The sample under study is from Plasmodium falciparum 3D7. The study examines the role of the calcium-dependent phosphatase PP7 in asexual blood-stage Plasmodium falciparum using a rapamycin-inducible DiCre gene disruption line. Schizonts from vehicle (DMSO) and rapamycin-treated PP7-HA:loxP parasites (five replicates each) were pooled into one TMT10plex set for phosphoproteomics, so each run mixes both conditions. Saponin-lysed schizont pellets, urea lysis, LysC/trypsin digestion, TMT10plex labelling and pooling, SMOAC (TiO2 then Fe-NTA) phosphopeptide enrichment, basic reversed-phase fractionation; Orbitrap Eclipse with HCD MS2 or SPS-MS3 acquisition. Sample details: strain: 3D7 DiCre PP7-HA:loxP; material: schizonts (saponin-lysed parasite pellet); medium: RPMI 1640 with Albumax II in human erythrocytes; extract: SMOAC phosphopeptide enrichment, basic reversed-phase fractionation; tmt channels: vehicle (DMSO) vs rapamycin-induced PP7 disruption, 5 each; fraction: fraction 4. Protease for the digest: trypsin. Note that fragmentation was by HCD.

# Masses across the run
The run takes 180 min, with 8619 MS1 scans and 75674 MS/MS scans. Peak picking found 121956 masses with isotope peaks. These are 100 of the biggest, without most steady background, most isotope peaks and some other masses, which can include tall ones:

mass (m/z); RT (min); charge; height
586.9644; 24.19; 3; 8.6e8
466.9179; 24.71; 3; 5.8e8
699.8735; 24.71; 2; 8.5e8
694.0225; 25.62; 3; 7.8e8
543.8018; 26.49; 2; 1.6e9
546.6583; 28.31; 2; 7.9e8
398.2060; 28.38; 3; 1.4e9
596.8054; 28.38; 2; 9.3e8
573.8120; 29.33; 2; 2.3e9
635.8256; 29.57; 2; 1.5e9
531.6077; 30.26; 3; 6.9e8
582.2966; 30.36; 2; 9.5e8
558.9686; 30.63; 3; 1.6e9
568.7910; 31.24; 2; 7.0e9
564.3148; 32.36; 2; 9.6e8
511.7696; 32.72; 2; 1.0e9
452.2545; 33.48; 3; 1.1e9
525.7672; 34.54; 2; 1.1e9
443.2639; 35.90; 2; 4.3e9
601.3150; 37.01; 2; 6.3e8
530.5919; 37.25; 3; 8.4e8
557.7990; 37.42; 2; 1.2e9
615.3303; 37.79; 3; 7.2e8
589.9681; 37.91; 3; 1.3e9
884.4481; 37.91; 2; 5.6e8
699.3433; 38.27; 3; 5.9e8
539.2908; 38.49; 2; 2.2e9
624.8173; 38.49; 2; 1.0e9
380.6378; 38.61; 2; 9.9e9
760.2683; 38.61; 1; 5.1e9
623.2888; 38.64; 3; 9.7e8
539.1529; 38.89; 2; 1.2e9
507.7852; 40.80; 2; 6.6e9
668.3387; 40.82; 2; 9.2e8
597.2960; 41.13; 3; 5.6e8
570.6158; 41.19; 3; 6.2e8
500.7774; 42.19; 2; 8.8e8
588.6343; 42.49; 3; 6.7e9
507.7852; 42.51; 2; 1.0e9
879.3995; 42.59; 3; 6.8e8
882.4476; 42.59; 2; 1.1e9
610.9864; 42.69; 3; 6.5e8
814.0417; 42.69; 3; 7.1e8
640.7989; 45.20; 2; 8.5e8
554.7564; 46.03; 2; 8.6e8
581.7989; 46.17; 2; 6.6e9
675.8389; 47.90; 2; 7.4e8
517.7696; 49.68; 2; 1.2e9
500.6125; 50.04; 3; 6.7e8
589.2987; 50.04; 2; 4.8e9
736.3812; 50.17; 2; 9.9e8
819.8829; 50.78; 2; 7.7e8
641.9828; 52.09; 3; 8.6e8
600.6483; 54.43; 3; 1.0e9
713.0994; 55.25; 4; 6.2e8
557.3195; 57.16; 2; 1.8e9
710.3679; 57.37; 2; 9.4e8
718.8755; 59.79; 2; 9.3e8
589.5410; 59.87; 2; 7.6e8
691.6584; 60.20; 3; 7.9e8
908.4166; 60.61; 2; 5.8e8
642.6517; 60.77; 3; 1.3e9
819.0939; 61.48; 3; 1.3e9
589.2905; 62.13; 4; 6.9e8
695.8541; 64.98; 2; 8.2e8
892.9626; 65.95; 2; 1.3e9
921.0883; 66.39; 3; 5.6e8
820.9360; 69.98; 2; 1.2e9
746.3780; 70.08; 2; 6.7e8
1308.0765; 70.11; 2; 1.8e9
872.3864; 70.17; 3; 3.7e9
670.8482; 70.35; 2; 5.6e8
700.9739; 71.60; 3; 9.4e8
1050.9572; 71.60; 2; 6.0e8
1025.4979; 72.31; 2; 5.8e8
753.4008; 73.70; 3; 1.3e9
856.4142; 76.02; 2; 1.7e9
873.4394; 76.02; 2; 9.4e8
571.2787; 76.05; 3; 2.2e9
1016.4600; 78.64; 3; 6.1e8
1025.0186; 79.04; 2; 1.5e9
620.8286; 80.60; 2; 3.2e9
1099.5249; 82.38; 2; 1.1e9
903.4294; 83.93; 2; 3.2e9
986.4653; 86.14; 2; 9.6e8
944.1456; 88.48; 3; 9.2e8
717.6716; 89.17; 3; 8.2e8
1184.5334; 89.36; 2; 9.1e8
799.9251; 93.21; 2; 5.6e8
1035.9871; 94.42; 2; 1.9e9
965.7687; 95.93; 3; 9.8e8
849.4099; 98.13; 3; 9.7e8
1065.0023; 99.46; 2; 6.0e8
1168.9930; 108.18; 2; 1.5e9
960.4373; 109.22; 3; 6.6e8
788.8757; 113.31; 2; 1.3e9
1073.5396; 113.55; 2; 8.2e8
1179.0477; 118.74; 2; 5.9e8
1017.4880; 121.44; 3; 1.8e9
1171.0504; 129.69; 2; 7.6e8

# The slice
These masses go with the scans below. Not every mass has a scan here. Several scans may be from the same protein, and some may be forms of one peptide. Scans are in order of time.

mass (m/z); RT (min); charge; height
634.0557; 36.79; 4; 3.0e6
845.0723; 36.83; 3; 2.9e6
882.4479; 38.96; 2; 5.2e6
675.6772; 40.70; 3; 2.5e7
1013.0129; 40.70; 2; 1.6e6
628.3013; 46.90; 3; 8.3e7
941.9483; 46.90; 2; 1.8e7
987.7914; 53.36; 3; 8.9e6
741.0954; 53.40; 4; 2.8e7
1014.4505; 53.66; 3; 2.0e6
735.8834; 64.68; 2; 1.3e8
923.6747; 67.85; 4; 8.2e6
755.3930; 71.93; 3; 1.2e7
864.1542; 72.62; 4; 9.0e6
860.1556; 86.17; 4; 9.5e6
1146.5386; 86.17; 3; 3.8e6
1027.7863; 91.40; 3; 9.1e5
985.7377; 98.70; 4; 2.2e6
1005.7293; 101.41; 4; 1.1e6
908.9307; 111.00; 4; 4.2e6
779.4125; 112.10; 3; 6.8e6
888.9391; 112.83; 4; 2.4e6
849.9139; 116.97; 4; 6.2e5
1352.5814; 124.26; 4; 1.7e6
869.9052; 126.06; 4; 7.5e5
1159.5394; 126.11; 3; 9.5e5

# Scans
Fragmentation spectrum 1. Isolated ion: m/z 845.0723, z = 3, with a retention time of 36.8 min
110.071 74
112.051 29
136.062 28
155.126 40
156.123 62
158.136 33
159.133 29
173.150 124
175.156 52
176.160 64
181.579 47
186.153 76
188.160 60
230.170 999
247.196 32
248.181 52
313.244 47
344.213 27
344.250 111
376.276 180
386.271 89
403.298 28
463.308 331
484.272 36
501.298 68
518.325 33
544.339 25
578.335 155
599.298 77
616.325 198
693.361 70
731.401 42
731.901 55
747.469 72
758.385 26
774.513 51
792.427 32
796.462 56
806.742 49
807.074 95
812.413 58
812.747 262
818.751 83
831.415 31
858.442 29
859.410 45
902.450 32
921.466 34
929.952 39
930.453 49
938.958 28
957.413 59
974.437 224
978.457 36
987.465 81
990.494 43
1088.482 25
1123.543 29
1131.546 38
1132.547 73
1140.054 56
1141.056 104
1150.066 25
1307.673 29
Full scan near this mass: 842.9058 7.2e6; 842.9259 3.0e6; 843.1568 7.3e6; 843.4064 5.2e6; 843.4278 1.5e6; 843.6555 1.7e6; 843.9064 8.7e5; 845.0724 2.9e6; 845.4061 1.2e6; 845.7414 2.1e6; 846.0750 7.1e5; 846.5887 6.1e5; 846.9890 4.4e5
Best match: [TMT6plex]-RDDNEDNK[TMT6plex]S[Phospho]EVDDSK[TMT6plex] 99%
Source protein: RNA-binding protein, putative (PF3D7_1004400, Q8IJZ3)
Explained peaks: 230.170 is tag ion | 463.308 is y2 | 974.437 is b6 | 616.325 is b3 | 376.276 is y1 | 578.335 is y3 | 386.271 is b1 | 599.298 is b3-17 | 693.361 is y4 | 501.298 is b2 | 957.413 is b6-17 | 812.413 is parent-98^3+ | 731.901 is y9-98^2+ isotope | 859.410 is b5 | 990.494 is y7-98 | 731.401 is y9-98^2+ | 484.272 is b2-17 | 921.466 is y6 | 792.427 is y5 | 831.415 is a5 | 1088.482 is b7

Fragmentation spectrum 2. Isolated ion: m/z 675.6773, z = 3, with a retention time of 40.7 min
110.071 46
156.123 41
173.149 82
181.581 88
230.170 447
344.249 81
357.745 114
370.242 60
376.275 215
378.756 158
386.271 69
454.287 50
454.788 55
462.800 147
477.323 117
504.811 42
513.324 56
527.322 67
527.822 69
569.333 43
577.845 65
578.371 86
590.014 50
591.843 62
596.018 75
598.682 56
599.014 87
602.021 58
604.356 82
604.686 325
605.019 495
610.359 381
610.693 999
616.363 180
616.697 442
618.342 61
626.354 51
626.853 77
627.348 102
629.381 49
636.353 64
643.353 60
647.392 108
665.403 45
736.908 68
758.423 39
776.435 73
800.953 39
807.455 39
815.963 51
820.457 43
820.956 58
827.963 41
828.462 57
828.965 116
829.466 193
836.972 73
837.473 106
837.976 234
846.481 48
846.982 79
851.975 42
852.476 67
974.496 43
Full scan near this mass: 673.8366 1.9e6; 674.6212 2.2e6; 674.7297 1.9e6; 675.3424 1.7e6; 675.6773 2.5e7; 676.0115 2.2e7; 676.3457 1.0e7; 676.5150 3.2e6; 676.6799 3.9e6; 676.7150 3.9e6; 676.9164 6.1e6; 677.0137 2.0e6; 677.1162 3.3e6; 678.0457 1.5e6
Best match: [TMT6plex]-RITRVS[Phospho]EES[Phospho]TTK[TMT6plex] 90%; or [TMT6plex]-RITRVS[Phospho]EEST[Phospho]TK[TMT6plex] 5%
Positional isomers that this scan does not fully resolve.
Source protein: RNA-binding protein, putative (PF3D7_1004400, Q8IJZ3)
Explained peaks (top candidate): 230.170 is tag ion | 376.275 is y1 | 378.756 is b4^2+ | 462.800 is b6-98^2+ | 477.323 is y2 | 647.392 is y4-98 | 578.371 is y3 | 776.435 is y5-98 | 527.822 is b7-98^2+ isotope | 386.271 is b1 | 527.322 is b7-98^2+ | 591.843 is b8-98^2+ | 370.242 is b4-17^2+

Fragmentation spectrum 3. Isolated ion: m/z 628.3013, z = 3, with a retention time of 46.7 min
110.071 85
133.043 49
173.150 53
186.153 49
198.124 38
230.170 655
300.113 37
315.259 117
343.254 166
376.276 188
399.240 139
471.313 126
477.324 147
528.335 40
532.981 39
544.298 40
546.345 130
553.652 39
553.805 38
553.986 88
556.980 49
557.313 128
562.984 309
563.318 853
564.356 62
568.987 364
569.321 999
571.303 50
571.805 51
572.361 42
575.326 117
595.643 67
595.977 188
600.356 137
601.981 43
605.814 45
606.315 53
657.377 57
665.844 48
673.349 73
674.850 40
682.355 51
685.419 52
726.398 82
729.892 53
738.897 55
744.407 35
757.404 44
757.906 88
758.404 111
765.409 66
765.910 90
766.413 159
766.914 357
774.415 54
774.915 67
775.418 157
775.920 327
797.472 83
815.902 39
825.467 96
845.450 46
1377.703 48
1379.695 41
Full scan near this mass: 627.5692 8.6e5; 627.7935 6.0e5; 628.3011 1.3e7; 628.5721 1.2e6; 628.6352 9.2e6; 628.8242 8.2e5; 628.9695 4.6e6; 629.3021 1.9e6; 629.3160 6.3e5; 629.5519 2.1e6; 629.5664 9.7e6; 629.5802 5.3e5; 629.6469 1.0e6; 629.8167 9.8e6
Best match: [TMT6plex]-LQEGS[Phospho]VC[Carbamidomethyl]RS[Phospho]TK[TMT6plex] 95%
Source protein: RNA-binding protein, putative (PF3D7_1004400, Q8IJZ3)
Explained peaks: 230.170 is tag ion | 376.276 is y1 | 343.254 is b1 | 477.324 is y2 | 600.356 is b3 | 546.345 is y3-98 | 471.313 is b2 | 315.259 is a1 | 825.467 is b6-98 | 726.398 is b5-98 | 595.643 is parent-98^3+ | 657.377 is b4 | 571.805 is b8-98^2+ isotope | 571.303 is b8-98^2+ | 133.043 is imm. C(cam) | 572.361 is a3

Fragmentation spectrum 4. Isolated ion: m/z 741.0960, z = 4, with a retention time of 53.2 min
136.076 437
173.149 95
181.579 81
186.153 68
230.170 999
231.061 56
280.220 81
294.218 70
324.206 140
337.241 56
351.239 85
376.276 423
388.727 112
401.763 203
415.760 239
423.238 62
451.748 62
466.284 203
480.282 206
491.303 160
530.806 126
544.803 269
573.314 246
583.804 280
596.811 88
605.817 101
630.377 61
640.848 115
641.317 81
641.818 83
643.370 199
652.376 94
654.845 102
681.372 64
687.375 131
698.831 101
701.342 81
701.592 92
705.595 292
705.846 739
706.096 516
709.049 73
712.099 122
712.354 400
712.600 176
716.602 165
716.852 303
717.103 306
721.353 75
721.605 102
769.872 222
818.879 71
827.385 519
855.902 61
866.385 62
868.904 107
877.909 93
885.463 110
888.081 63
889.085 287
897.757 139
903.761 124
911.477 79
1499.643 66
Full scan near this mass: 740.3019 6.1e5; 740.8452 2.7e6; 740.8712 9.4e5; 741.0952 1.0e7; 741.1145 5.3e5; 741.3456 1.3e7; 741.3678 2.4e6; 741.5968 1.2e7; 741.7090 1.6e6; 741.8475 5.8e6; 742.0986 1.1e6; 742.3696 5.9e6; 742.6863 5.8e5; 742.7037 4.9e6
Best match: [TMT6plex]-K[TMT6plex]NEEEGYDDDTYTS[Phospho]ERDK[TMT6plex] 85%; or [TMT6plex]-K[TMT6plex]NEEEGYDDDTY[Phospho]TSERDK[TMT6plex] 5%
Positional isomers that this scan does not fully resolve.
Source protein: RNA-binding protein, putative (PF3D7_1004400, Q8IJZ3)
Explained peaks (top candidate): 230.170 is tag ion | 827.385 is b10^2+ | 136.076 is imm. Y | 376.276 is y1 | 712.354 is b8^2+ | 717.103 is parent-98^4+ 2nd isotope | 716.852 is parent-98^4+ isotope | 544.803 is b5^2+ | 573.314 is b6^2+ | 415.760 is b3^2+ | 769.872 is b9^2+ | 480.282 is b4^2+ | 716.602 is parent-98^4+ | 491.303 is y2 | 324.206 is y3^2+ | 388.727 is y4^2+ | 868.904 is b11-18^2+ | 654.845 is b7^2+ | 605.817 is y8-98^2+ | 877.909 is b11^2+ | 351.239 is b2^2+ | 818.879 is b10-17^2+ | 294.218 is b1^2+ | 423.238 is y5-98^2+ | 630.377 is y3-17

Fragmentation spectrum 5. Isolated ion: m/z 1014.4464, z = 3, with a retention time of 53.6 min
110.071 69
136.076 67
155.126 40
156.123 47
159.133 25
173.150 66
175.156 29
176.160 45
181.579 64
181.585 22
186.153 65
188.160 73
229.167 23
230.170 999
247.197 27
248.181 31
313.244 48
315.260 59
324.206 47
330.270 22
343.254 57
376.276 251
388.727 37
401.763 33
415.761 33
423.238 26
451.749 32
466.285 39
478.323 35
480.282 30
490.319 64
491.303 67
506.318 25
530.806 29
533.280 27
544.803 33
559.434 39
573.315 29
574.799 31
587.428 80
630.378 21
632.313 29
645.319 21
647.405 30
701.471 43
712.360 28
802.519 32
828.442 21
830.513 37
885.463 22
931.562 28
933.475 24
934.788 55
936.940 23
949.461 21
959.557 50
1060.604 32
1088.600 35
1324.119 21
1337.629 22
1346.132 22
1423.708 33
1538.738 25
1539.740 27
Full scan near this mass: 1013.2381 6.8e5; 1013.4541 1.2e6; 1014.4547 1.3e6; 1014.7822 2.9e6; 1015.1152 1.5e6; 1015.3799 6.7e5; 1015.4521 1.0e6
Best match: [TMT6plex]-K[TMT6plex]NEEEGYDDDTY[Phospho]TS[Phospho]ERDK[TMT6plex] 30%; or [TMT6plex]-K[TMT6plex]NEEEGYDDDTYT[Phospho]S[Phospho]ERDK[TMT6plex] 30%; or [TMT6plex]-K[TMT6plex]NEEEGYDDDT[Phospho]YTS[Phospho]ERDK[TMT6plex] 20%; or [TMT6plex]-K[TMT6plex]NEEEGYDDDTY[Phospho]T[Phospho]SERDK[TMT6plex] 5%
Positional isomers that this scan does not fully resolve.
Source protein: RNA-binding protein, putative (PF3D7_1004400, Q8IJZ3)
Explained peaks (top candidate): 230.170 is tag ion | 376.276 is y1 | 587.428 is b1 | 491.303 is y2 | 136.076 is imm. Y | 959.557 is b4 | 324.206 is y3^2+ | 701.471 is b2 | 559.434 is a1 | 388.727 is y4^2+ | 830.513 is b3 | 1088.600 is b5 | 415.761 is b3^2+ | 544.803 is b5^2+ | 1423.708 is b8 | 802.519 is a3 | 1060.604 is a5 | 480.282 is b4^2+ | 647.405 is y3 | 573.315 is b6^2+ | 712.360 is b8^2+ | 931.562 is a4 | 1539.740 is b9 isotope | 423.238 is y5-98^2+ | 1538.738 is b9 | 630.378 is y3-17

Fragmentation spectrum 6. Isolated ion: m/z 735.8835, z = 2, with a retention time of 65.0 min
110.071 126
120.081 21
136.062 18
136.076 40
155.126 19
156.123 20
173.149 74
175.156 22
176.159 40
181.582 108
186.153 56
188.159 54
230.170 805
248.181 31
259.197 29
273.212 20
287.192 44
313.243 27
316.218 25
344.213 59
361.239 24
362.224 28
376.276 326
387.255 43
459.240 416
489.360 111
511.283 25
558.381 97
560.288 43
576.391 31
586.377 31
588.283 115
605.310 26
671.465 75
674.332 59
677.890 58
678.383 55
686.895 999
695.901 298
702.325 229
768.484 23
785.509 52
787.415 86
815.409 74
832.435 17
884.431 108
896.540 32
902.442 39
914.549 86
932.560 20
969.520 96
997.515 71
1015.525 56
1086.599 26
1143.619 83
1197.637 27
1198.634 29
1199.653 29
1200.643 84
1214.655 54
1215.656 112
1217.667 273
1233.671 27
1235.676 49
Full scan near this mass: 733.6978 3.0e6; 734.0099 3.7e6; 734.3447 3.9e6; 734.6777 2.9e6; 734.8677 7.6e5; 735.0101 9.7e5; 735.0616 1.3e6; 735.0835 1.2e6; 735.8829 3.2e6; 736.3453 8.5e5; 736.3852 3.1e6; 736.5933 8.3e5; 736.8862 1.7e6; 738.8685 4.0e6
Best match: [TMT6plex]-GGDENIS[Phospho]LK[TMT6plex] 99%
Source protein: RNA-binding protein, putative (PF3D7_1004400, Q8IJZ3)
Explained peaks: 686.895 is parent-98^2+ | 230.170 is tag ion | 459.240 is b3 | 376.276 is y1 | 702.325 is b5 | 588.283 is b4 | 489.360 is y2 | 884.431 is b7-98 | 558.381 is y3-98 | 787.415 is a6 | 914.549 is y6-98 | 671.465 is y4-98 | 815.409 is b6 | 997.515 is b8-98 | 674.332 is a5 | 344.213 is b2 | 785.509 is y5-98 | 287.192 is b1 | 560.288 is a4 | 259.197 is a1 | 1086.599 is y8-98 | 316.218 is a2

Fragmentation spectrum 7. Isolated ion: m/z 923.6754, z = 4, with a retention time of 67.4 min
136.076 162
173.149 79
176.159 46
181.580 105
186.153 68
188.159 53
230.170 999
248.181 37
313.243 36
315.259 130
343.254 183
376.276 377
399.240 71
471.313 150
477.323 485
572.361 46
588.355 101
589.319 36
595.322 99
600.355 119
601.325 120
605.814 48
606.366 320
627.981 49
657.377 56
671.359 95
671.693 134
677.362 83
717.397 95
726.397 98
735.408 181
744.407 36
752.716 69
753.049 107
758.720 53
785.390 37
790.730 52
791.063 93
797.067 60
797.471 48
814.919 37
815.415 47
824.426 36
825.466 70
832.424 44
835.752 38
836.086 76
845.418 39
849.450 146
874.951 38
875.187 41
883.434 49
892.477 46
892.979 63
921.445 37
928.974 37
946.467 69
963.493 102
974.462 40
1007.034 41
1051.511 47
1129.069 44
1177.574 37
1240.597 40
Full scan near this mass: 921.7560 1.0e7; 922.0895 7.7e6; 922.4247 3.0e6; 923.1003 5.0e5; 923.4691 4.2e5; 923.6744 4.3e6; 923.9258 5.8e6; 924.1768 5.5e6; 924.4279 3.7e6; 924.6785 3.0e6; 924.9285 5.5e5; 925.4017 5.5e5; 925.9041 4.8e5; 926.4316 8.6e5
Against scan 3, the neutral mass is about 1808.79 Da heavier. Shared peaks include that scan's b1, b2, b3, b4, y1 and y2.
Best match: [TMT6plex]-LQEGSVC[Carbamidomethyl]RS[Phospho]T[Phospho]K[TMT6plex]DIDEDNYNNEETK[TMT6plex] 50%; or [TMT6plex]-LQEGS[Phospho]VC[Carbamidomethyl]RS[Phospho]TK[TMT6plex]DIDEDNYNNEETK[TMT6plex] 25%; or [TMT6plex]-LQEGS[Phospho]VC[Carbamidomethyl]RST[Phospho]K[TMT6plex]DIDEDNYNNEETK[TMT6plex] 15%
Positional isomers that this scan does not fully resolve.
Source protein: RNA-binding protein, putative (PF3D7_1004400, Q8IJZ3)
Explained peaks (top candidate): 230.170 is tag ion | 477.323 is y2 | 376.276 is y1 | 606.366 is y3 | 343.254 is b1 | 735.408 is y4 | 136.076 is imm. Y | 471.313 is b2 | 849.450 is y5 | 315.259 is a1 | 600.355 is b3 | 963.493 is y6 | 588.355 is y3-18 | 726.397 is b5-18 | 717.397 is y4-18 | 825.466 is b6-18 | 946.467 is y6-17 | 657.377 is b4 | 572.361 is a3 | 832.424 is y5-17 | 1240.597 is y8 | 744.407 is b5

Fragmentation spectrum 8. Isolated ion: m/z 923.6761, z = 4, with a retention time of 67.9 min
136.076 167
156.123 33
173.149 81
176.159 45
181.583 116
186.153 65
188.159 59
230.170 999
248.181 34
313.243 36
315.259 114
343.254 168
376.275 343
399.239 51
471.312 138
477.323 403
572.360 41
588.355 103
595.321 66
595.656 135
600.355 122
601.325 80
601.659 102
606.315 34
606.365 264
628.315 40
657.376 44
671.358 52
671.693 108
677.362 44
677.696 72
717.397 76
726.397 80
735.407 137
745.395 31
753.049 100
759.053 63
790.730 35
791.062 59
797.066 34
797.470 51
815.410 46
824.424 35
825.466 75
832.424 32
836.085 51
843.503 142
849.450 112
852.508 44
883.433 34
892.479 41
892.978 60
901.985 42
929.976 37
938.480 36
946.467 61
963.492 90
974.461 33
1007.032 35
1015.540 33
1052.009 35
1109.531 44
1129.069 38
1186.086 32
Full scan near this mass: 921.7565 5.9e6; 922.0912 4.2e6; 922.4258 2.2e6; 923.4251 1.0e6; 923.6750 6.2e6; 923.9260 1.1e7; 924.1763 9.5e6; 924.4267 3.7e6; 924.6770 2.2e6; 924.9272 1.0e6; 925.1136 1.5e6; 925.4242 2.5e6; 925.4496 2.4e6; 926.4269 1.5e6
Best match: [TMT6plex]-LQEGS[Phospho]VC[Carbamidomethyl]RS[Phospho]TK[TMT6plex]DIDEDNYNNEETK[TMT6plex] 35%; or [TMT6plex]-LQEGS[Phospho]VC[Carbamidomethyl]RSTK[TMT6plex]DIDEDNY[Phospho]NNEETK[TMT6plex] 30%; or [TMT6plex]-LQEGS[Phospho]VC[Carbamidomethyl]RST[Phospho]K[TMT6plex]DIDEDNYNNEETK[TMT6plex] 20%; or [TMT6plex]-LQEGSVC[Carbamidomethyl]RS[Phospho]TK[TMT6plex]DIDEDNY[Phospho]NNEETK[TMT6plex] 5%
Positional isomers that this scan does not fully resolve.
Source protein: RNA-binding protein, putative (PF3D7_1004400, Q8IJZ3)
Explained peaks (top candidate): 230.170 is tag ion | 477.323 is y2 | 376.275 is y1 | 606.365 is y3 | 343.254 is b1 | 136.076 is imm. Y | 471.312 is b2 | 735.407 is y4 | 600.355 is b3 | 315.259 is a1 | 849.450 is y5 | 588.355 is y3-18 | 963.492 is y6 | 726.397 is b5-98 | 717.397 is y4-18 | 825.466 is b6-98 | 946.467 is y6-17 | 1109.531 is y7-17 | 657.376 is b4 | 572.360 is a3 | 832.424 is y5-17

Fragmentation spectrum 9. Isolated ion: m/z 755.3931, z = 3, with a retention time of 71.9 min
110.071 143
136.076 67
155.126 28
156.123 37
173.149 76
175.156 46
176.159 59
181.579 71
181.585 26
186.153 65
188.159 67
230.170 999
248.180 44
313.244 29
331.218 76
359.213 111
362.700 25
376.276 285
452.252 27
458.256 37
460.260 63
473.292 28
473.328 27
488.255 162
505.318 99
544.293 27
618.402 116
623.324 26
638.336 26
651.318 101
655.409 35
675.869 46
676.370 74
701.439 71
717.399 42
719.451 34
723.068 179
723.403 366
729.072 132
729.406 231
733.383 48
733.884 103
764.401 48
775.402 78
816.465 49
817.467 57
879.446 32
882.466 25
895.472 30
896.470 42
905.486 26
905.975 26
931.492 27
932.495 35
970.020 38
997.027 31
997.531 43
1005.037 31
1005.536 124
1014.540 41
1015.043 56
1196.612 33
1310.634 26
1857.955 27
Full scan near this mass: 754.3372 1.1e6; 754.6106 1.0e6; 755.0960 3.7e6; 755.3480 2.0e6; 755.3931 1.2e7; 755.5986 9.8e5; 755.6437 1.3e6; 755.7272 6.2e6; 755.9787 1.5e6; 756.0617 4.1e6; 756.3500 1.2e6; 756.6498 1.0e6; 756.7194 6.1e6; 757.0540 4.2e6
Best match: [TMT6plex]-EEYINK[TMT6plex]DDT[Phospho]LEK[TMT6plex] 99%
Source protein: RNA-binding protein, putative (PF3D7_1004400, Q8IJZ3)
Explained peaks: 230.170 is tag ion | 376.276 is y1 | 488.255 is b2 | 618.402 is y3 | 359.213 is b1 | 651.318 is b3 | 505.318 is y2 | 331.218 is a1 | 676.370 is b7^2+ isotope | 701.439 is y4-98 | 136.076 is imm. Y | 460.260 is a2 | 816.465 is y5-98 | 764.401 is b4 | 733.383 is b8^2+ | 675.869 is b7^2+ | 931.492 is y6-98 | 623.324 is a3

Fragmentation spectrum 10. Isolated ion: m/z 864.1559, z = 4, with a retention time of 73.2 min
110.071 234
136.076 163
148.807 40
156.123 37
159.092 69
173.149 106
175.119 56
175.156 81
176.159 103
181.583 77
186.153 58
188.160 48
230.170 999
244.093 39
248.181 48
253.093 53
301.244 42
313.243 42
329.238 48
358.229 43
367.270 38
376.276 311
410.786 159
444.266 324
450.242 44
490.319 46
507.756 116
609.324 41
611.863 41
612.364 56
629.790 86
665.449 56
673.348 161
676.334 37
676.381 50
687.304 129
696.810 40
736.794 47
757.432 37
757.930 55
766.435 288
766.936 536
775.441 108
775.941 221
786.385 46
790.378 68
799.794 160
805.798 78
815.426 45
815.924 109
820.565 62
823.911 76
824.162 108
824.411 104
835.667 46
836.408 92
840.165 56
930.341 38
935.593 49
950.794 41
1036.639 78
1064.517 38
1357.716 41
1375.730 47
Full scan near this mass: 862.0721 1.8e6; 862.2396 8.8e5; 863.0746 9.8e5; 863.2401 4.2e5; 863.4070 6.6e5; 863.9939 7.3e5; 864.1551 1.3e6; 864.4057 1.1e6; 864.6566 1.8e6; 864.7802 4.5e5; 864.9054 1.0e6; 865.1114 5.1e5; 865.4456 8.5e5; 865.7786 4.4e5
Best match: [TMT6plex]-VDTRES[Phospho]DEDDLM[Oxidation]ENEQWTDSK[TMT6plex]K[TMT6plex] 70%; or [TMT6plex]-VDT[Phospho]RESDEDDLM[Oxidation]ENEQWTDSK[TMT6plex]K[TMT6plex] 30%
Positional isomers that this scan does not fully resolve.
Source protein: RNA-binding protein, putative (PF3D7_1004400, Q8IJZ3)
Explained peaks (top candidate): 230.170 is tag ion | 444.266 is b2 | 376.276 is y1 | 410.786 is y3^2+ | 687.304 is b10-98^2+ | 507.756 is b7-98^2+ | 629.790 is b9-98^2+ | 1036.639 is y5 | 159.092 is imm. W | 820.565 is y3 | 612.364 is y6^2+ isotope | 935.593 is y4 | 329.238 is b1 | 450.242 is b6-98^2+ | 301.244 is a1 | 611.863 is y6^2+ | 367.270 is y2^2+

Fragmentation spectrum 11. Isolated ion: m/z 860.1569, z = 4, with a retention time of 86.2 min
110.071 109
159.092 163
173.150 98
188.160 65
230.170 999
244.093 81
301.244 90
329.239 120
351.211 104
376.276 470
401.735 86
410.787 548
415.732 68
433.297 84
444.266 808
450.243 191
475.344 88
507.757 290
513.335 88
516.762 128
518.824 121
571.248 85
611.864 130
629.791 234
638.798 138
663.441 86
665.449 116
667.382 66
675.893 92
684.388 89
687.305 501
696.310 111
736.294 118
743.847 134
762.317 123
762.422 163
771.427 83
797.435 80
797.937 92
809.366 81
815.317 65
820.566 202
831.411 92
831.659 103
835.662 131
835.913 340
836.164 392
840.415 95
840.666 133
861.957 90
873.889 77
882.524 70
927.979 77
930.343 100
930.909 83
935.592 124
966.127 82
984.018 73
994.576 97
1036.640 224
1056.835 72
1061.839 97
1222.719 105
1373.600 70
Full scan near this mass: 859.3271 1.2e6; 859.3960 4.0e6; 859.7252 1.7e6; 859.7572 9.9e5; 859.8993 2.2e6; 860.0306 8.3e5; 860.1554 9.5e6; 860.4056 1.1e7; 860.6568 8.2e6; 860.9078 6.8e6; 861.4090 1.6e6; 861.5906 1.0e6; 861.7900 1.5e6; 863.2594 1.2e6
Best match: [TMT6plex]-VDTRES[Phospho]DEDDLMENEQWTDSK[TMT6plex]K[TMT6plex] 99%
Source protein: RNA-binding protein, putative (PF3D7_1004400, Q8IJZ3)
Explained peaks: 230.170 is tag ion | 444.266 is b2 | 410.787 is y3^2+ | 687.305 is b10-98^2+ | 376.276 is y1 | 836.164 is parent-98^4+ 2nd isotope | 835.913 is parent-98^4+ isotope | 507.757 is b7-98^2+ | 629.791 is b9-98^2+ | 1036.640 is y5 | 820.566 is y3 | 450.243 is b6-98^2+ | 159.092 is imm. W | 743.847 is b11-98^2+ | 835.662 is parent-98^4+ | 611.864 is y6^2+ | 935.592 is y4 | 518.824 is y5^2+ | 329.239 is b1 | 736.294 is b10^2+ | 1222.719 is y6 | 351.211 is b4^2+ | 675.893 is y7^2+ | 797.937 is y9^2+ isotope | 301.244 is a1 | 861.957 is y10^2+ | 684.388 is b4-17 | 930.909 is b14-98^2+ | 244.093 is int. EN | 809.366 is b12-98^2+ | 797.435 is y9^2+ | 873.889 is b13-98^2+ | 984.018 is y12^2+ | 1373.600 is b10-98 | 415.732 is b5^2+ | 667.382 is y7-17^2+

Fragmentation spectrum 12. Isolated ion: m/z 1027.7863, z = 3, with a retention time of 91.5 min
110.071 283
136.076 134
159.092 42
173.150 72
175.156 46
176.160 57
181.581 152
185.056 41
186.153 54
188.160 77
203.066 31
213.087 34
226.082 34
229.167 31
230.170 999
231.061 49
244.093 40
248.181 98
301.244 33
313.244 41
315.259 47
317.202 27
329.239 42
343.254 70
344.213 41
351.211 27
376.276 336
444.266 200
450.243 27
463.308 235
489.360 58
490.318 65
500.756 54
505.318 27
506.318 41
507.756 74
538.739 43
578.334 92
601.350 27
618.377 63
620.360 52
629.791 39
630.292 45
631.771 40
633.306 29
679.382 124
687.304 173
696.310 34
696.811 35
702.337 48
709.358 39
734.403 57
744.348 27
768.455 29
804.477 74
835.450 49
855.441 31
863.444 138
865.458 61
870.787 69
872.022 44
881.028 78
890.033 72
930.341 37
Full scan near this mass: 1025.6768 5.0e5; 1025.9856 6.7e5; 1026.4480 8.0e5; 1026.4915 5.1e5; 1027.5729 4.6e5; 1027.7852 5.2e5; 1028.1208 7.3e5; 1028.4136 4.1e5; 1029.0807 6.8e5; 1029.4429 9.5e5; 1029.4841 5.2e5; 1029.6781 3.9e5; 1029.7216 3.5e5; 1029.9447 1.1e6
Best match: [TMT6plex]-VDTRES[Phospho]DEDDLMENEQWTDSK[TMT6plex] via the M+1 peak 90%; or [TMT6plex]-VDT[Phospho]RESDEDDLMENEQWTDSK[TMT6plex] via the M+1 peak 5%
Positional isomers that this scan does not fully resolve.
Source protein: RNA-binding protein, putative (PF3D7_1004400, Q8IJZ3)
Explained peaks (top candidate): 230.170 is tag ion | 376.276 is y1 | 463.308 is y2 | 444.266 is b2 | 687.304 is b10-98^2+ | 679.382 is y4 | 578.334 is y3 | 507.756 is b7-98^2+ | 865.458 is y5 | 630.292 is b9-98^2+ isotope | 159.092 is imm. W | 329.239 is b1 | 629.791 is b9-98^2+ | 301.244 is a1 | 351.211 is b4^2+ | 450.243 is b6-98^2+

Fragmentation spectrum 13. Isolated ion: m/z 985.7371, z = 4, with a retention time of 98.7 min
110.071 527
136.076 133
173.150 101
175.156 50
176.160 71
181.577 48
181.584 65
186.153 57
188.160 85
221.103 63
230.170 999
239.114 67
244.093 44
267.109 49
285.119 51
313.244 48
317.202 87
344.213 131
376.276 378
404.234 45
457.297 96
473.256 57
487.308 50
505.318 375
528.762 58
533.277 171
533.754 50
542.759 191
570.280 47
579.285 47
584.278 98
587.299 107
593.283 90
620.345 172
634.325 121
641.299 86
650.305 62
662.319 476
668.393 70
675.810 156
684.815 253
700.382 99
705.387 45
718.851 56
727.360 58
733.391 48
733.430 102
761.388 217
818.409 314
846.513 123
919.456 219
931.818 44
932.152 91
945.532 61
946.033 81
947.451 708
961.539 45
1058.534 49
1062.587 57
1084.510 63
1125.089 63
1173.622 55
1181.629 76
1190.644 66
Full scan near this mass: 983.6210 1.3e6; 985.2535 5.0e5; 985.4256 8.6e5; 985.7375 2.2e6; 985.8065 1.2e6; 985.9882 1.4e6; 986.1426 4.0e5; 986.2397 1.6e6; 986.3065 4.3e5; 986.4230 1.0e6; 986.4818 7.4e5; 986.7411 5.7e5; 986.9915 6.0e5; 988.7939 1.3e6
Best match: [TMT6plex]-SSEEVGEHTNS[Phospho]IINEDINK[TMT6plex]DQTDIIDEK[TMT6plex] 65%; or [TMT6plex]-SSEEVGEHT[Phospho]NSIINEDINK[TMT6plex]DQTDIIDEK[TMT6plex] 30%
Positional isomers that this scan does not fully resolve.
Source protein: RNA-binding protein, putative (PF3D7_1004400, Q8IJZ3)
Explained peaks (top candidate): 230.170 is tag ion | 947.451 is b7 | 110.071 is imm. H | 662.319 is b4 | 376.276 is y1 | 505.318 is y2 | 818.409 is b6 | 684.815 is b11-98^2+ | 919.456 is a7 | 761.388 is b5 | 542.759 is b8^2+ | 620.345 is y3 | 533.277 is b3 | 846.513 is y5 | 634.325 is a4 | 733.430 is y4 | 584.278 is b9-18^2+ | 593.283 is b9^2+ | 317.202 is b1 | 641.299 is b10-18^2+ | 946.033 is y12^2+ isotope | 239.114 is int. HT | 1190.644 is y8 | 1084.510 is b8 | 221.103 is int. HT-18 | 650.305 is b10^2+ | 945.532 is y12^2+ | 1062.587 is y7 | 1173.622 is y8-17 | 487.308 is y2-18 | 533.754 is b8-18^2+ | 267.109 is int. EH | 733.391 is a5 | 961.539 is y6 | 404.234 is b2 | 244.093 is int. NE

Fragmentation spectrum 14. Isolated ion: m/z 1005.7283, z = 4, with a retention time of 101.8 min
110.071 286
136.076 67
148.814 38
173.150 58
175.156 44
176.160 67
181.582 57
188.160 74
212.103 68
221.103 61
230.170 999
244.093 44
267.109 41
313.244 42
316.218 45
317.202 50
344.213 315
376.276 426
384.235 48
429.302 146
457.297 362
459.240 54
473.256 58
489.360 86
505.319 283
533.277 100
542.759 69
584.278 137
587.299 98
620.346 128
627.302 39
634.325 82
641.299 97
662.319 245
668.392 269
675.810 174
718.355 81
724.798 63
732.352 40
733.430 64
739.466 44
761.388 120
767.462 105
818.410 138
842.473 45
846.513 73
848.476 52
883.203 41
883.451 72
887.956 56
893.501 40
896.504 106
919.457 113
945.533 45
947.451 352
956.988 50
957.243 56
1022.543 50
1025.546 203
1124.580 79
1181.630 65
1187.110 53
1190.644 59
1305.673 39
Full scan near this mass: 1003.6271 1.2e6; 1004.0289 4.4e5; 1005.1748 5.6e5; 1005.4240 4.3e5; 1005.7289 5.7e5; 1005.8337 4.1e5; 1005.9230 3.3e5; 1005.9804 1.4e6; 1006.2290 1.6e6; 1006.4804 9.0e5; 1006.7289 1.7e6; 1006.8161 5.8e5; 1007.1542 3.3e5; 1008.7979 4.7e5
Best match: [TMT6plex]-SSEEVGEHT[Phospho]NS[Phospho]IINEDINK[TMT6plex]DQTDIIDEK[TMT6plex] 99%
Source protein: RNA-binding protein, putative (PF3D7_1004400, Q8IJZ3)
Explained peaks: 230.170 is tag ion | 376.276 is y1 | 947.451 is b7 | 110.071 is imm. H | 505.319 is y2 | 662.319 is b4 | 818.410 is b6 | 584.278 is b9-98^2+ | 620.346 is y3 | 761.388 is b5 | 919.457 is a7 | 533.277 is b3 | 641.299 is b10-98^2+ | 634.325 is a4 | 1124.580 is y15^2+ | 846.513 is y5 | 542.759 is b8^2+ | 733.430 is y4 | 724.798 is b11-98^2+ | 1190.644 is y8 | 317.202 is b1 | 945.533 is y12^2+ | 1305.673 is y9

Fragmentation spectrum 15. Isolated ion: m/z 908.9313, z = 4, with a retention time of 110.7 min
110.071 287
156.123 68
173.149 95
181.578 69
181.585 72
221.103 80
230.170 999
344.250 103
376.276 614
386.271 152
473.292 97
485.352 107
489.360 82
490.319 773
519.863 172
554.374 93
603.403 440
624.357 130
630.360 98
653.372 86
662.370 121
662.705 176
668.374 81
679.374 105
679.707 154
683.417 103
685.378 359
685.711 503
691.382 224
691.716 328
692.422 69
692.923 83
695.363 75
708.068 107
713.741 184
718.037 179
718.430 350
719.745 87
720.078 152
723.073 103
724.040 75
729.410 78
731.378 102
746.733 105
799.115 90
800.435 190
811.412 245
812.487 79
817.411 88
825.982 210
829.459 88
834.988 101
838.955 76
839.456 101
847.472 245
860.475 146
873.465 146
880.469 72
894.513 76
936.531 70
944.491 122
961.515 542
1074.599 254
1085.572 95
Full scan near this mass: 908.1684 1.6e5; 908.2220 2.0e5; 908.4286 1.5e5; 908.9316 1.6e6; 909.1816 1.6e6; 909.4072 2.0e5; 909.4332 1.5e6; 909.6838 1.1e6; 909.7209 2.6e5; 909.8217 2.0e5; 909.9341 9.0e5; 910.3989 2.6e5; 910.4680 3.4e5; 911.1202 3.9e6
Best match: [TMT6plex]-RILK[TMT6plex]S[Phospho]S[Phospho]EEVGEHT[Phospho]NS[Phospho]IINEDINK[TMT6plex] 25%
Source protein: RNA-binding protein, putative (PF3D7_1004400, Q8IJZ3), if the peptide is right
Explained peaks: 230.170 is tag ion | 490.319 is y2 | 376.276 is y1 | 961.515 is y6 | 603.403 is y3 | 718.430 is y4 | 110.071 is imm. H | 1074.599 is y7 | 847.472 is y5 | 519.863 is b5-98^2+ | 386.271 is b1 | 944.491 is y6-17 | 485.352 is b4^2+ | 473.292 is y2-17 | 829.459 is y5-18

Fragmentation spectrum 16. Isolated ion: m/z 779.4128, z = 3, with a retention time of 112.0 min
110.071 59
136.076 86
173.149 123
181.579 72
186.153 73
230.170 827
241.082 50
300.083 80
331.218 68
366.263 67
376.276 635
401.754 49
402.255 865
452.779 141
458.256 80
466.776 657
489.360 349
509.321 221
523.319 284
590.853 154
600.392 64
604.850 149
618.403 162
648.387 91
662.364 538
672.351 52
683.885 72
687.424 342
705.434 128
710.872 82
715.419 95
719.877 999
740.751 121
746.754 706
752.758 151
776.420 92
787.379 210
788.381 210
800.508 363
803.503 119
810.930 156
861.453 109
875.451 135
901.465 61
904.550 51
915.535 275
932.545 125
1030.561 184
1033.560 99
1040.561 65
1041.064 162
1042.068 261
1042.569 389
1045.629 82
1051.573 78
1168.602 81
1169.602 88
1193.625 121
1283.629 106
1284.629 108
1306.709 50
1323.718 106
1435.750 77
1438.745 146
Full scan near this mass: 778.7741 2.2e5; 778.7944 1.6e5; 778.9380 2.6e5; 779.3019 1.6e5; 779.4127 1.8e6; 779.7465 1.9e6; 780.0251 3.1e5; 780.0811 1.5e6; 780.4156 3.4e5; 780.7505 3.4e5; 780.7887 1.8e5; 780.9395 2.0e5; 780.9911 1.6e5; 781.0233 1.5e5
Best match: [TMT6plex]-TK[TMT6plex]DELYDDIS[Phospho]EIK[TMT6plex] 99%
Source protein: RNA-binding protein, putative (PF3D7_1004400, Q8IJZ3)
Explained peaks: 719.877 is b8^2+ | 402.255 is b3^2+ | 230.170 is tag ion | 746.754 is parent-98^3+ | 466.776 is b4^2+ | 376.276 is y1 | 662.364 is b7^2+ | 800.508 is y5-98 | 489.360 is y2 | 687.424 is y4-98 | 523.319 is b5^2+ | 1030.561 is y7-98 | 618.403 is y3 | 810.930 is b10-98^2+ | 604.850 is b6^2+ | 1438.745 is b8 | 875.451 is b11-98^2+ | 932.545 is b4 | 1193.625 is y8-98 | 803.503 is b3 | 1323.718 is b7 | 715.419 is int. K[TMT6plex]DEL | 776.420 is b9^2+ | 136.076 is imm. Y | 710.872 is b8-18^2+ | 1045.629 is b5 | 1435.750 is y10-98 | 331.218 is b1 | 600.392 is y3-18 | 904.550 is a4

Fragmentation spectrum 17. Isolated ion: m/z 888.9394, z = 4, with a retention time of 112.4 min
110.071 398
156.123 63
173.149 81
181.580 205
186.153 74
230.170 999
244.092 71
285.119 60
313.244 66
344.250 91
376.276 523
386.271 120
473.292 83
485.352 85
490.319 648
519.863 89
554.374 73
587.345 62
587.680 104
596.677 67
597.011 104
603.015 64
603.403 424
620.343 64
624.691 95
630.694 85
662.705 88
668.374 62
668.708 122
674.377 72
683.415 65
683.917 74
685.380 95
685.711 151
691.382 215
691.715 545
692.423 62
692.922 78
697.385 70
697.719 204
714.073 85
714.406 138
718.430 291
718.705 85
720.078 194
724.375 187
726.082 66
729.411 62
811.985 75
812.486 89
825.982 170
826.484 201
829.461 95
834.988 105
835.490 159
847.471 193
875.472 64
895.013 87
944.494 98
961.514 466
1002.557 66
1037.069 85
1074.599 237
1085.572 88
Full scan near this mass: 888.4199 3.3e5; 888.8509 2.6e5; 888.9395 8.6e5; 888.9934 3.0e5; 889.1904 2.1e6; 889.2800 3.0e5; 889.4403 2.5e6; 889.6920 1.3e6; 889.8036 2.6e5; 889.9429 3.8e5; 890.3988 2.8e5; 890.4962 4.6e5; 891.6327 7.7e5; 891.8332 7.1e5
Best match: [TMT6plex]-RILK[TMT6plex]S[Phospho]SEEVGEHT[Phospho]NS[Phospho]IINEDINK[TMT6plex] 85%; or [TMT6plex]-RILK[TMT6plex]SS[Phospho]EEVGEHT[Phospho]NS[Phospho]IINEDINK[TMT6plex] 10%
Positional isomers that this scan does not fully resolve.
Source protein: RNA-binding protein, putative (PF3D7_1004400, Q8IJZ3)
Explained peaks (top candidate): 230.170 is tag ion | 490.319 is y2 | 376.276 is y1 | 961.514 is y6 | 603.403 is y3 | 110.071 is imm. H | 718.430 is y4 | 1074.599 is y7 | 847.471 is y5 | 835.490 is b11-98^2+ isotope | 386.271 is b1 | 834.988 is b11-98^2+ | 944.494 is y6-17 | 829.461 is y5-18 | 519.863 is b5-98^2+ | 485.352 is b4^2+ | 473.292 is y2-17 | 692.922 is b8-98^2+ isotope | 244.092 is int. NE | 692.423 is b8-98^2+ | 668.374 is b7-17^2+

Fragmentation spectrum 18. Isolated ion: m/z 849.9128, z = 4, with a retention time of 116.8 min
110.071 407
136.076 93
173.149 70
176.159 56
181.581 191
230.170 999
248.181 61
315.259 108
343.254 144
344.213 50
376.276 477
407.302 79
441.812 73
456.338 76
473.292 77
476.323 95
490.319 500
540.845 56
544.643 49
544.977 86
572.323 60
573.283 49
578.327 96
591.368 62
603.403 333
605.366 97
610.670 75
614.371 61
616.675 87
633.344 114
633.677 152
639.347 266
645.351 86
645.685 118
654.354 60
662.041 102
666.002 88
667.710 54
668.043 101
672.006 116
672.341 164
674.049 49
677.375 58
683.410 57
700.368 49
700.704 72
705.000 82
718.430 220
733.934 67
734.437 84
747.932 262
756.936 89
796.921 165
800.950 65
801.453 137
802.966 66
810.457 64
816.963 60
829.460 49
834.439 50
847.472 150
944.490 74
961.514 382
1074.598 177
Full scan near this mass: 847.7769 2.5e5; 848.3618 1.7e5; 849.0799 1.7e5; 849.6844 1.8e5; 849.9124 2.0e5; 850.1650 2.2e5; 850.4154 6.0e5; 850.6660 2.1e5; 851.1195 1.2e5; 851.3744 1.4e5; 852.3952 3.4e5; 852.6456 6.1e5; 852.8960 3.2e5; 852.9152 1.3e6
Best match: [TMT6plex]-ILK[TMT6plex]S[Phospho]S[Phospho]EEVGEHTNS[Phospho]IINEDINK[TMT6plex] 40%; or [TMT6plex]-ILK[TMT6plex]S[Phospho]S[Phospho]EEVGEHT[Phospho]NSIINEDINK[TMT6plex] 35%; or [TMT6plex]-ILK[TMT6plex]S[Phospho]SEEVGEHT[Phospho]NS[Phospho]IINEDINK[TMT6plex] 15%
Positional isomers that this scan does not fully resolve.
Source protein: RNA-binding protein, putative (PF3D7_1004400, Q8IJZ3)
Explained peaks (top candidate): 230.170 is tag ion | 490.319 is y2 | 376.276 is y1 | 110.071 is imm. H | 961.514 is y6 | 603.403 is y3 | 718.430 is y4 | 1074.598 is y7 | 796.921 is b10-98^2+ | 847.472 is y5 | 343.254 is b1 | 315.259 is a1 | 407.302 is b3^2+ | 473.292 is y2-17 | 456.338 is b2 | 944.490 is y6-17 | 441.812 is b4-98^2+ | 654.354 is b7-98^2+ | 829.460 is y5-18

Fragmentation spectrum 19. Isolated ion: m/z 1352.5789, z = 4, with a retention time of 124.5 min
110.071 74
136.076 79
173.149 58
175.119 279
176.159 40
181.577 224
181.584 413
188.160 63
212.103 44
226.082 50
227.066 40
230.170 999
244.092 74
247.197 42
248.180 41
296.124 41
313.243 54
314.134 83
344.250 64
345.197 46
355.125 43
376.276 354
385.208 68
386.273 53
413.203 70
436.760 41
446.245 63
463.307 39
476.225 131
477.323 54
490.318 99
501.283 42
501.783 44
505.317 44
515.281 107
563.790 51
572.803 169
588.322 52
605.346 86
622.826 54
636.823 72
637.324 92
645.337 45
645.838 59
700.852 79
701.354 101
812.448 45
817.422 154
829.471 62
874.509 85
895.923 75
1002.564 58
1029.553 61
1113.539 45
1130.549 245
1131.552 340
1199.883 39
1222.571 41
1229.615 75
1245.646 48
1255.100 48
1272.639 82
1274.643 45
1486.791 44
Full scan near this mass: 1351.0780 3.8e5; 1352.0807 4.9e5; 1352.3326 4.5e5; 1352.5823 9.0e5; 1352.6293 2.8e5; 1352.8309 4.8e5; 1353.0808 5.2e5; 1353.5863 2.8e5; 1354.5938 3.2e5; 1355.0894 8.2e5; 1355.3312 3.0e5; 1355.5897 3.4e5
Best match: unidentified

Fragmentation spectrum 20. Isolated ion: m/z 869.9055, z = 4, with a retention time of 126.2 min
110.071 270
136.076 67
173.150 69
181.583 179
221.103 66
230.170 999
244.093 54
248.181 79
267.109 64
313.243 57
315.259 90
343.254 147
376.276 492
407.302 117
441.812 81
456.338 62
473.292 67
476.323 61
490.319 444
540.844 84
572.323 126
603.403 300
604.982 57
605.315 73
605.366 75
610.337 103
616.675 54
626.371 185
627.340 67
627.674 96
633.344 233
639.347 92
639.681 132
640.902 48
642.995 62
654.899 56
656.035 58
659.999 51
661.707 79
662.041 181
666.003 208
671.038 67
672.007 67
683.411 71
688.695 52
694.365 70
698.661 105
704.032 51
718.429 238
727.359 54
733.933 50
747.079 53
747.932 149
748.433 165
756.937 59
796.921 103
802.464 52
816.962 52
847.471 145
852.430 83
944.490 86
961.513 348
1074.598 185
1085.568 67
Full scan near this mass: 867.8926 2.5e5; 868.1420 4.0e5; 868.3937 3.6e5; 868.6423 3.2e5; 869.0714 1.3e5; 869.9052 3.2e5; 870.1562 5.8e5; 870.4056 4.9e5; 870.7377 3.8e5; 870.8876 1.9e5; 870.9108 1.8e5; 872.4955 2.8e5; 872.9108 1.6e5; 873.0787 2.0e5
Relative to scan 17, this peptide measures about 76.14 Da lighter. Recurring here: scan 17's y1, y2, y3, y4, y5, y6 and y7.
Best match: [TMT6plex]-ILK[TMT6plex]S[Phospho]S[Phospho]EEVGEHT[Phospho]NS[Phospho]IINEDINK[TMT6plex] 95%
Source protein: RNA-binding protein, putative (PF3D7_1004400, Q8IJZ3)
Explained peaks: 230.170 is tag ion | 376.276 is y1 | 490.319 is y2 | 961.513 is y6 | 603.403 is y3 | 110.071 is imm. H | 718.429 is y4 | 1074.598 is y7 | 343.254 is b1 | 847.471 is y5 | 407.302 is b3^2+ | 796.921 is b10-98^2+ | 315.259 is a1 | 944.490 is y6-17 | 441.812 is b4-98^2+ | 473.292 is y2-17 | 456.338 is b2

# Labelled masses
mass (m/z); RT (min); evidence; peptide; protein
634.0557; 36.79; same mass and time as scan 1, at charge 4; [TMT6plex]-RDDNEDNK[TMT6plex]S[Phospho]EVDDSK[TMT6plex]; RNA-binding protein, putative (Q8IJZ3)
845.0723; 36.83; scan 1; [TMT6plex]-RDDNEDNK[TMT6plex]S[Phospho]EVDDSK[TMT6plex]; RNA-binding protein, putative (Q8IJZ3)
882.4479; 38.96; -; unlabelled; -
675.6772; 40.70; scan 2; [TMT6plex]-RITRVS[Phospho]EES[Phospho]TTK[TMT6plex] (site uncertain); RNA-binding protein, putative (Q8IJZ3)
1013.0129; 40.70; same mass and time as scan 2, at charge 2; [TMT6plex]-RITRVS[Phospho]EES[Phospho]TTK[TMT6plex] (site uncertain); RNA-binding protein, putative (Q8IJZ3)
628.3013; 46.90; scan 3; [TMT6plex]-LQEGS[Phospho]VC[Carbamidomethyl]RS[Phospho]TK[TMT6plex]; RNA-binding protein, putative (Q8IJZ3)
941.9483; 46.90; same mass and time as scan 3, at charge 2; [TMT6plex]-LQEGS[Phospho]VC[Carbamidomethyl]RS[Phospho]TK[TMT6plex]; RNA-binding protein, putative (Q8IJZ3)
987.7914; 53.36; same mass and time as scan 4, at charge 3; [TMT6plex]-K[TMT6plex]NEEEGYDDDTYTS[Phospho]ERDK[TMT6plex] (site uncertain); RNA-binding protein, putative (Q8IJZ3)
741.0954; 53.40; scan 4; [TMT6plex]-K[TMT6plex]NEEEGYDDDTYTS[Phospho]ERDK[TMT6plex] (site uncertain); RNA-binding protein, putative (Q8IJZ3)
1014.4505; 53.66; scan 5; [TMT6plex]-K[TMT6plex]NEEEGYDDDTY[Phospho]TS[Phospho]ERDK[TMT6plex] (site uncertain); RNA-binding protein, putative (Q8IJZ3)
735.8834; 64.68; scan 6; [TMT6plex]-GGDENIS[Phospho]LK[TMT6plex]; RNA-binding protein, putative (Q8IJZ3)
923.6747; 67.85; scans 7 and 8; [TMT6plex]-LQEGSVC[Carbamidomethyl]RS[Phospho]T[Phospho]K[TMT6plex]DIDEDNYNNEETK[TMT6plex] (site uncertain); RNA-binding protein, putative (Q8IJZ3)
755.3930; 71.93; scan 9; [TMT6plex]-EEYINK[TMT6plex]DDT[Phospho]LEK[TMT6plex]; RNA-binding protein, putative (Q8IJZ3)
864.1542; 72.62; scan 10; [TMT6plex]-VDTRES[Phospho]DEDDLM[Oxidation]ENEQWTDSK[TMT6plex]K[TMT6plex] (site uncertain); RNA-binding protein, putative (Q8IJZ3)
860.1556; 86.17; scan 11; [TMT6plex]-VDTRES[Phospho]DEDDLMENEQWTDSK[TMT6plex]K[TMT6plex]; RNA-binding protein, putative (Q8IJZ3)
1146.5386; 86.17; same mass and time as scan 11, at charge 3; [TMT6plex]-VDTRES[Phospho]DEDDLMENEQWTDSK[TMT6plex]K[TMT6plex]; RNA-binding protein, putative (Q8IJZ3)
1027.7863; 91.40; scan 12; [TMT6plex]-VDTRES[Phospho]DEDDLMENEQWTDSK[TMT6plex] via the M+1 peak (site uncertain); RNA-binding protein, putative (Q8IJZ3)
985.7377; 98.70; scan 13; [TMT6plex]-SSEEVGEHTNS[Phospho]IINEDINK[TMT6plex]DQTDIIDEK[TMT6plex] (site uncertain); RNA-binding protein, putative (Q8IJZ3)
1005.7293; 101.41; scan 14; [TMT6plex]-SSEEVGEHT[Phospho]NS[Phospho]IINEDINK[TMT6plex]DQTDIIDEK[TMT6plex]; RNA-binding protein, putative (Q8IJZ3)
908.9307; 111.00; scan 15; [TMT6plex]-RILK[TMT6plex]S[Phospho]S[Phospho]EEVGEHT[Phospho]NS[Phospho]IINEDINK[TMT6plex] (only a guess); RNA-binding protein, putative (Q8IJZ3), if the peptide is right
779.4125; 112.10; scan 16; [TMT6plex]-TK[TMT6plex]DELYDDIS[Phospho]EIK[TMT6plex]; RNA-binding protein, putative (Q8IJZ3)
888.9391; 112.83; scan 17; [TMT6plex]-RILK[TMT6plex]S[Phospho]SEEVGEHT[Phospho]NS[Phospho]IINEDINK[TMT6plex] (site uncertain); RNA-binding protein, putative (Q8IJZ3)
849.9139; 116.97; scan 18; [TMT6plex]-ILK[TMT6plex]S[Phospho]S[Phospho]EEVGEHTNS[Phospho]IINEDINK[TMT6plex] (site uncertain); RNA-binding protein, putative (Q8IJZ3)
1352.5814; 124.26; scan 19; unlabelled; -
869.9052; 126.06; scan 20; [TMT6plex]-ILK[TMT6plex]S[Phospho]S[Phospho]EEVGEHT[Phospho]NS[Phospho]IINEDINK[TMT6plex]; RNA-binding protein, putative (Q8IJZ3)
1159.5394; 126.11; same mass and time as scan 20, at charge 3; [TMT6plex]-ILK[TMT6plex]S[Phospho]S[Phospho]EEVGEHT[Phospho]NS[Phospho]IINEDINK[TMT6plex]; RNA-binding protein, putative (Q8IJZ3)

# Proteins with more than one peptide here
- Scans 1, 2, 3, 4, 5, 6, 7, 8, 9, 10, 11, 12, 13, 14, 16, 17, 18 and 20: 13 peptides of RNA-binding protein, putative (PF3D7_1004400, Q8IJZ3). These scans cover residues 578-592, 645-676, 679-687, 728-764, 775-792, 801-812 and 835-868 of its 880 residues. Scan 15 may belong here too.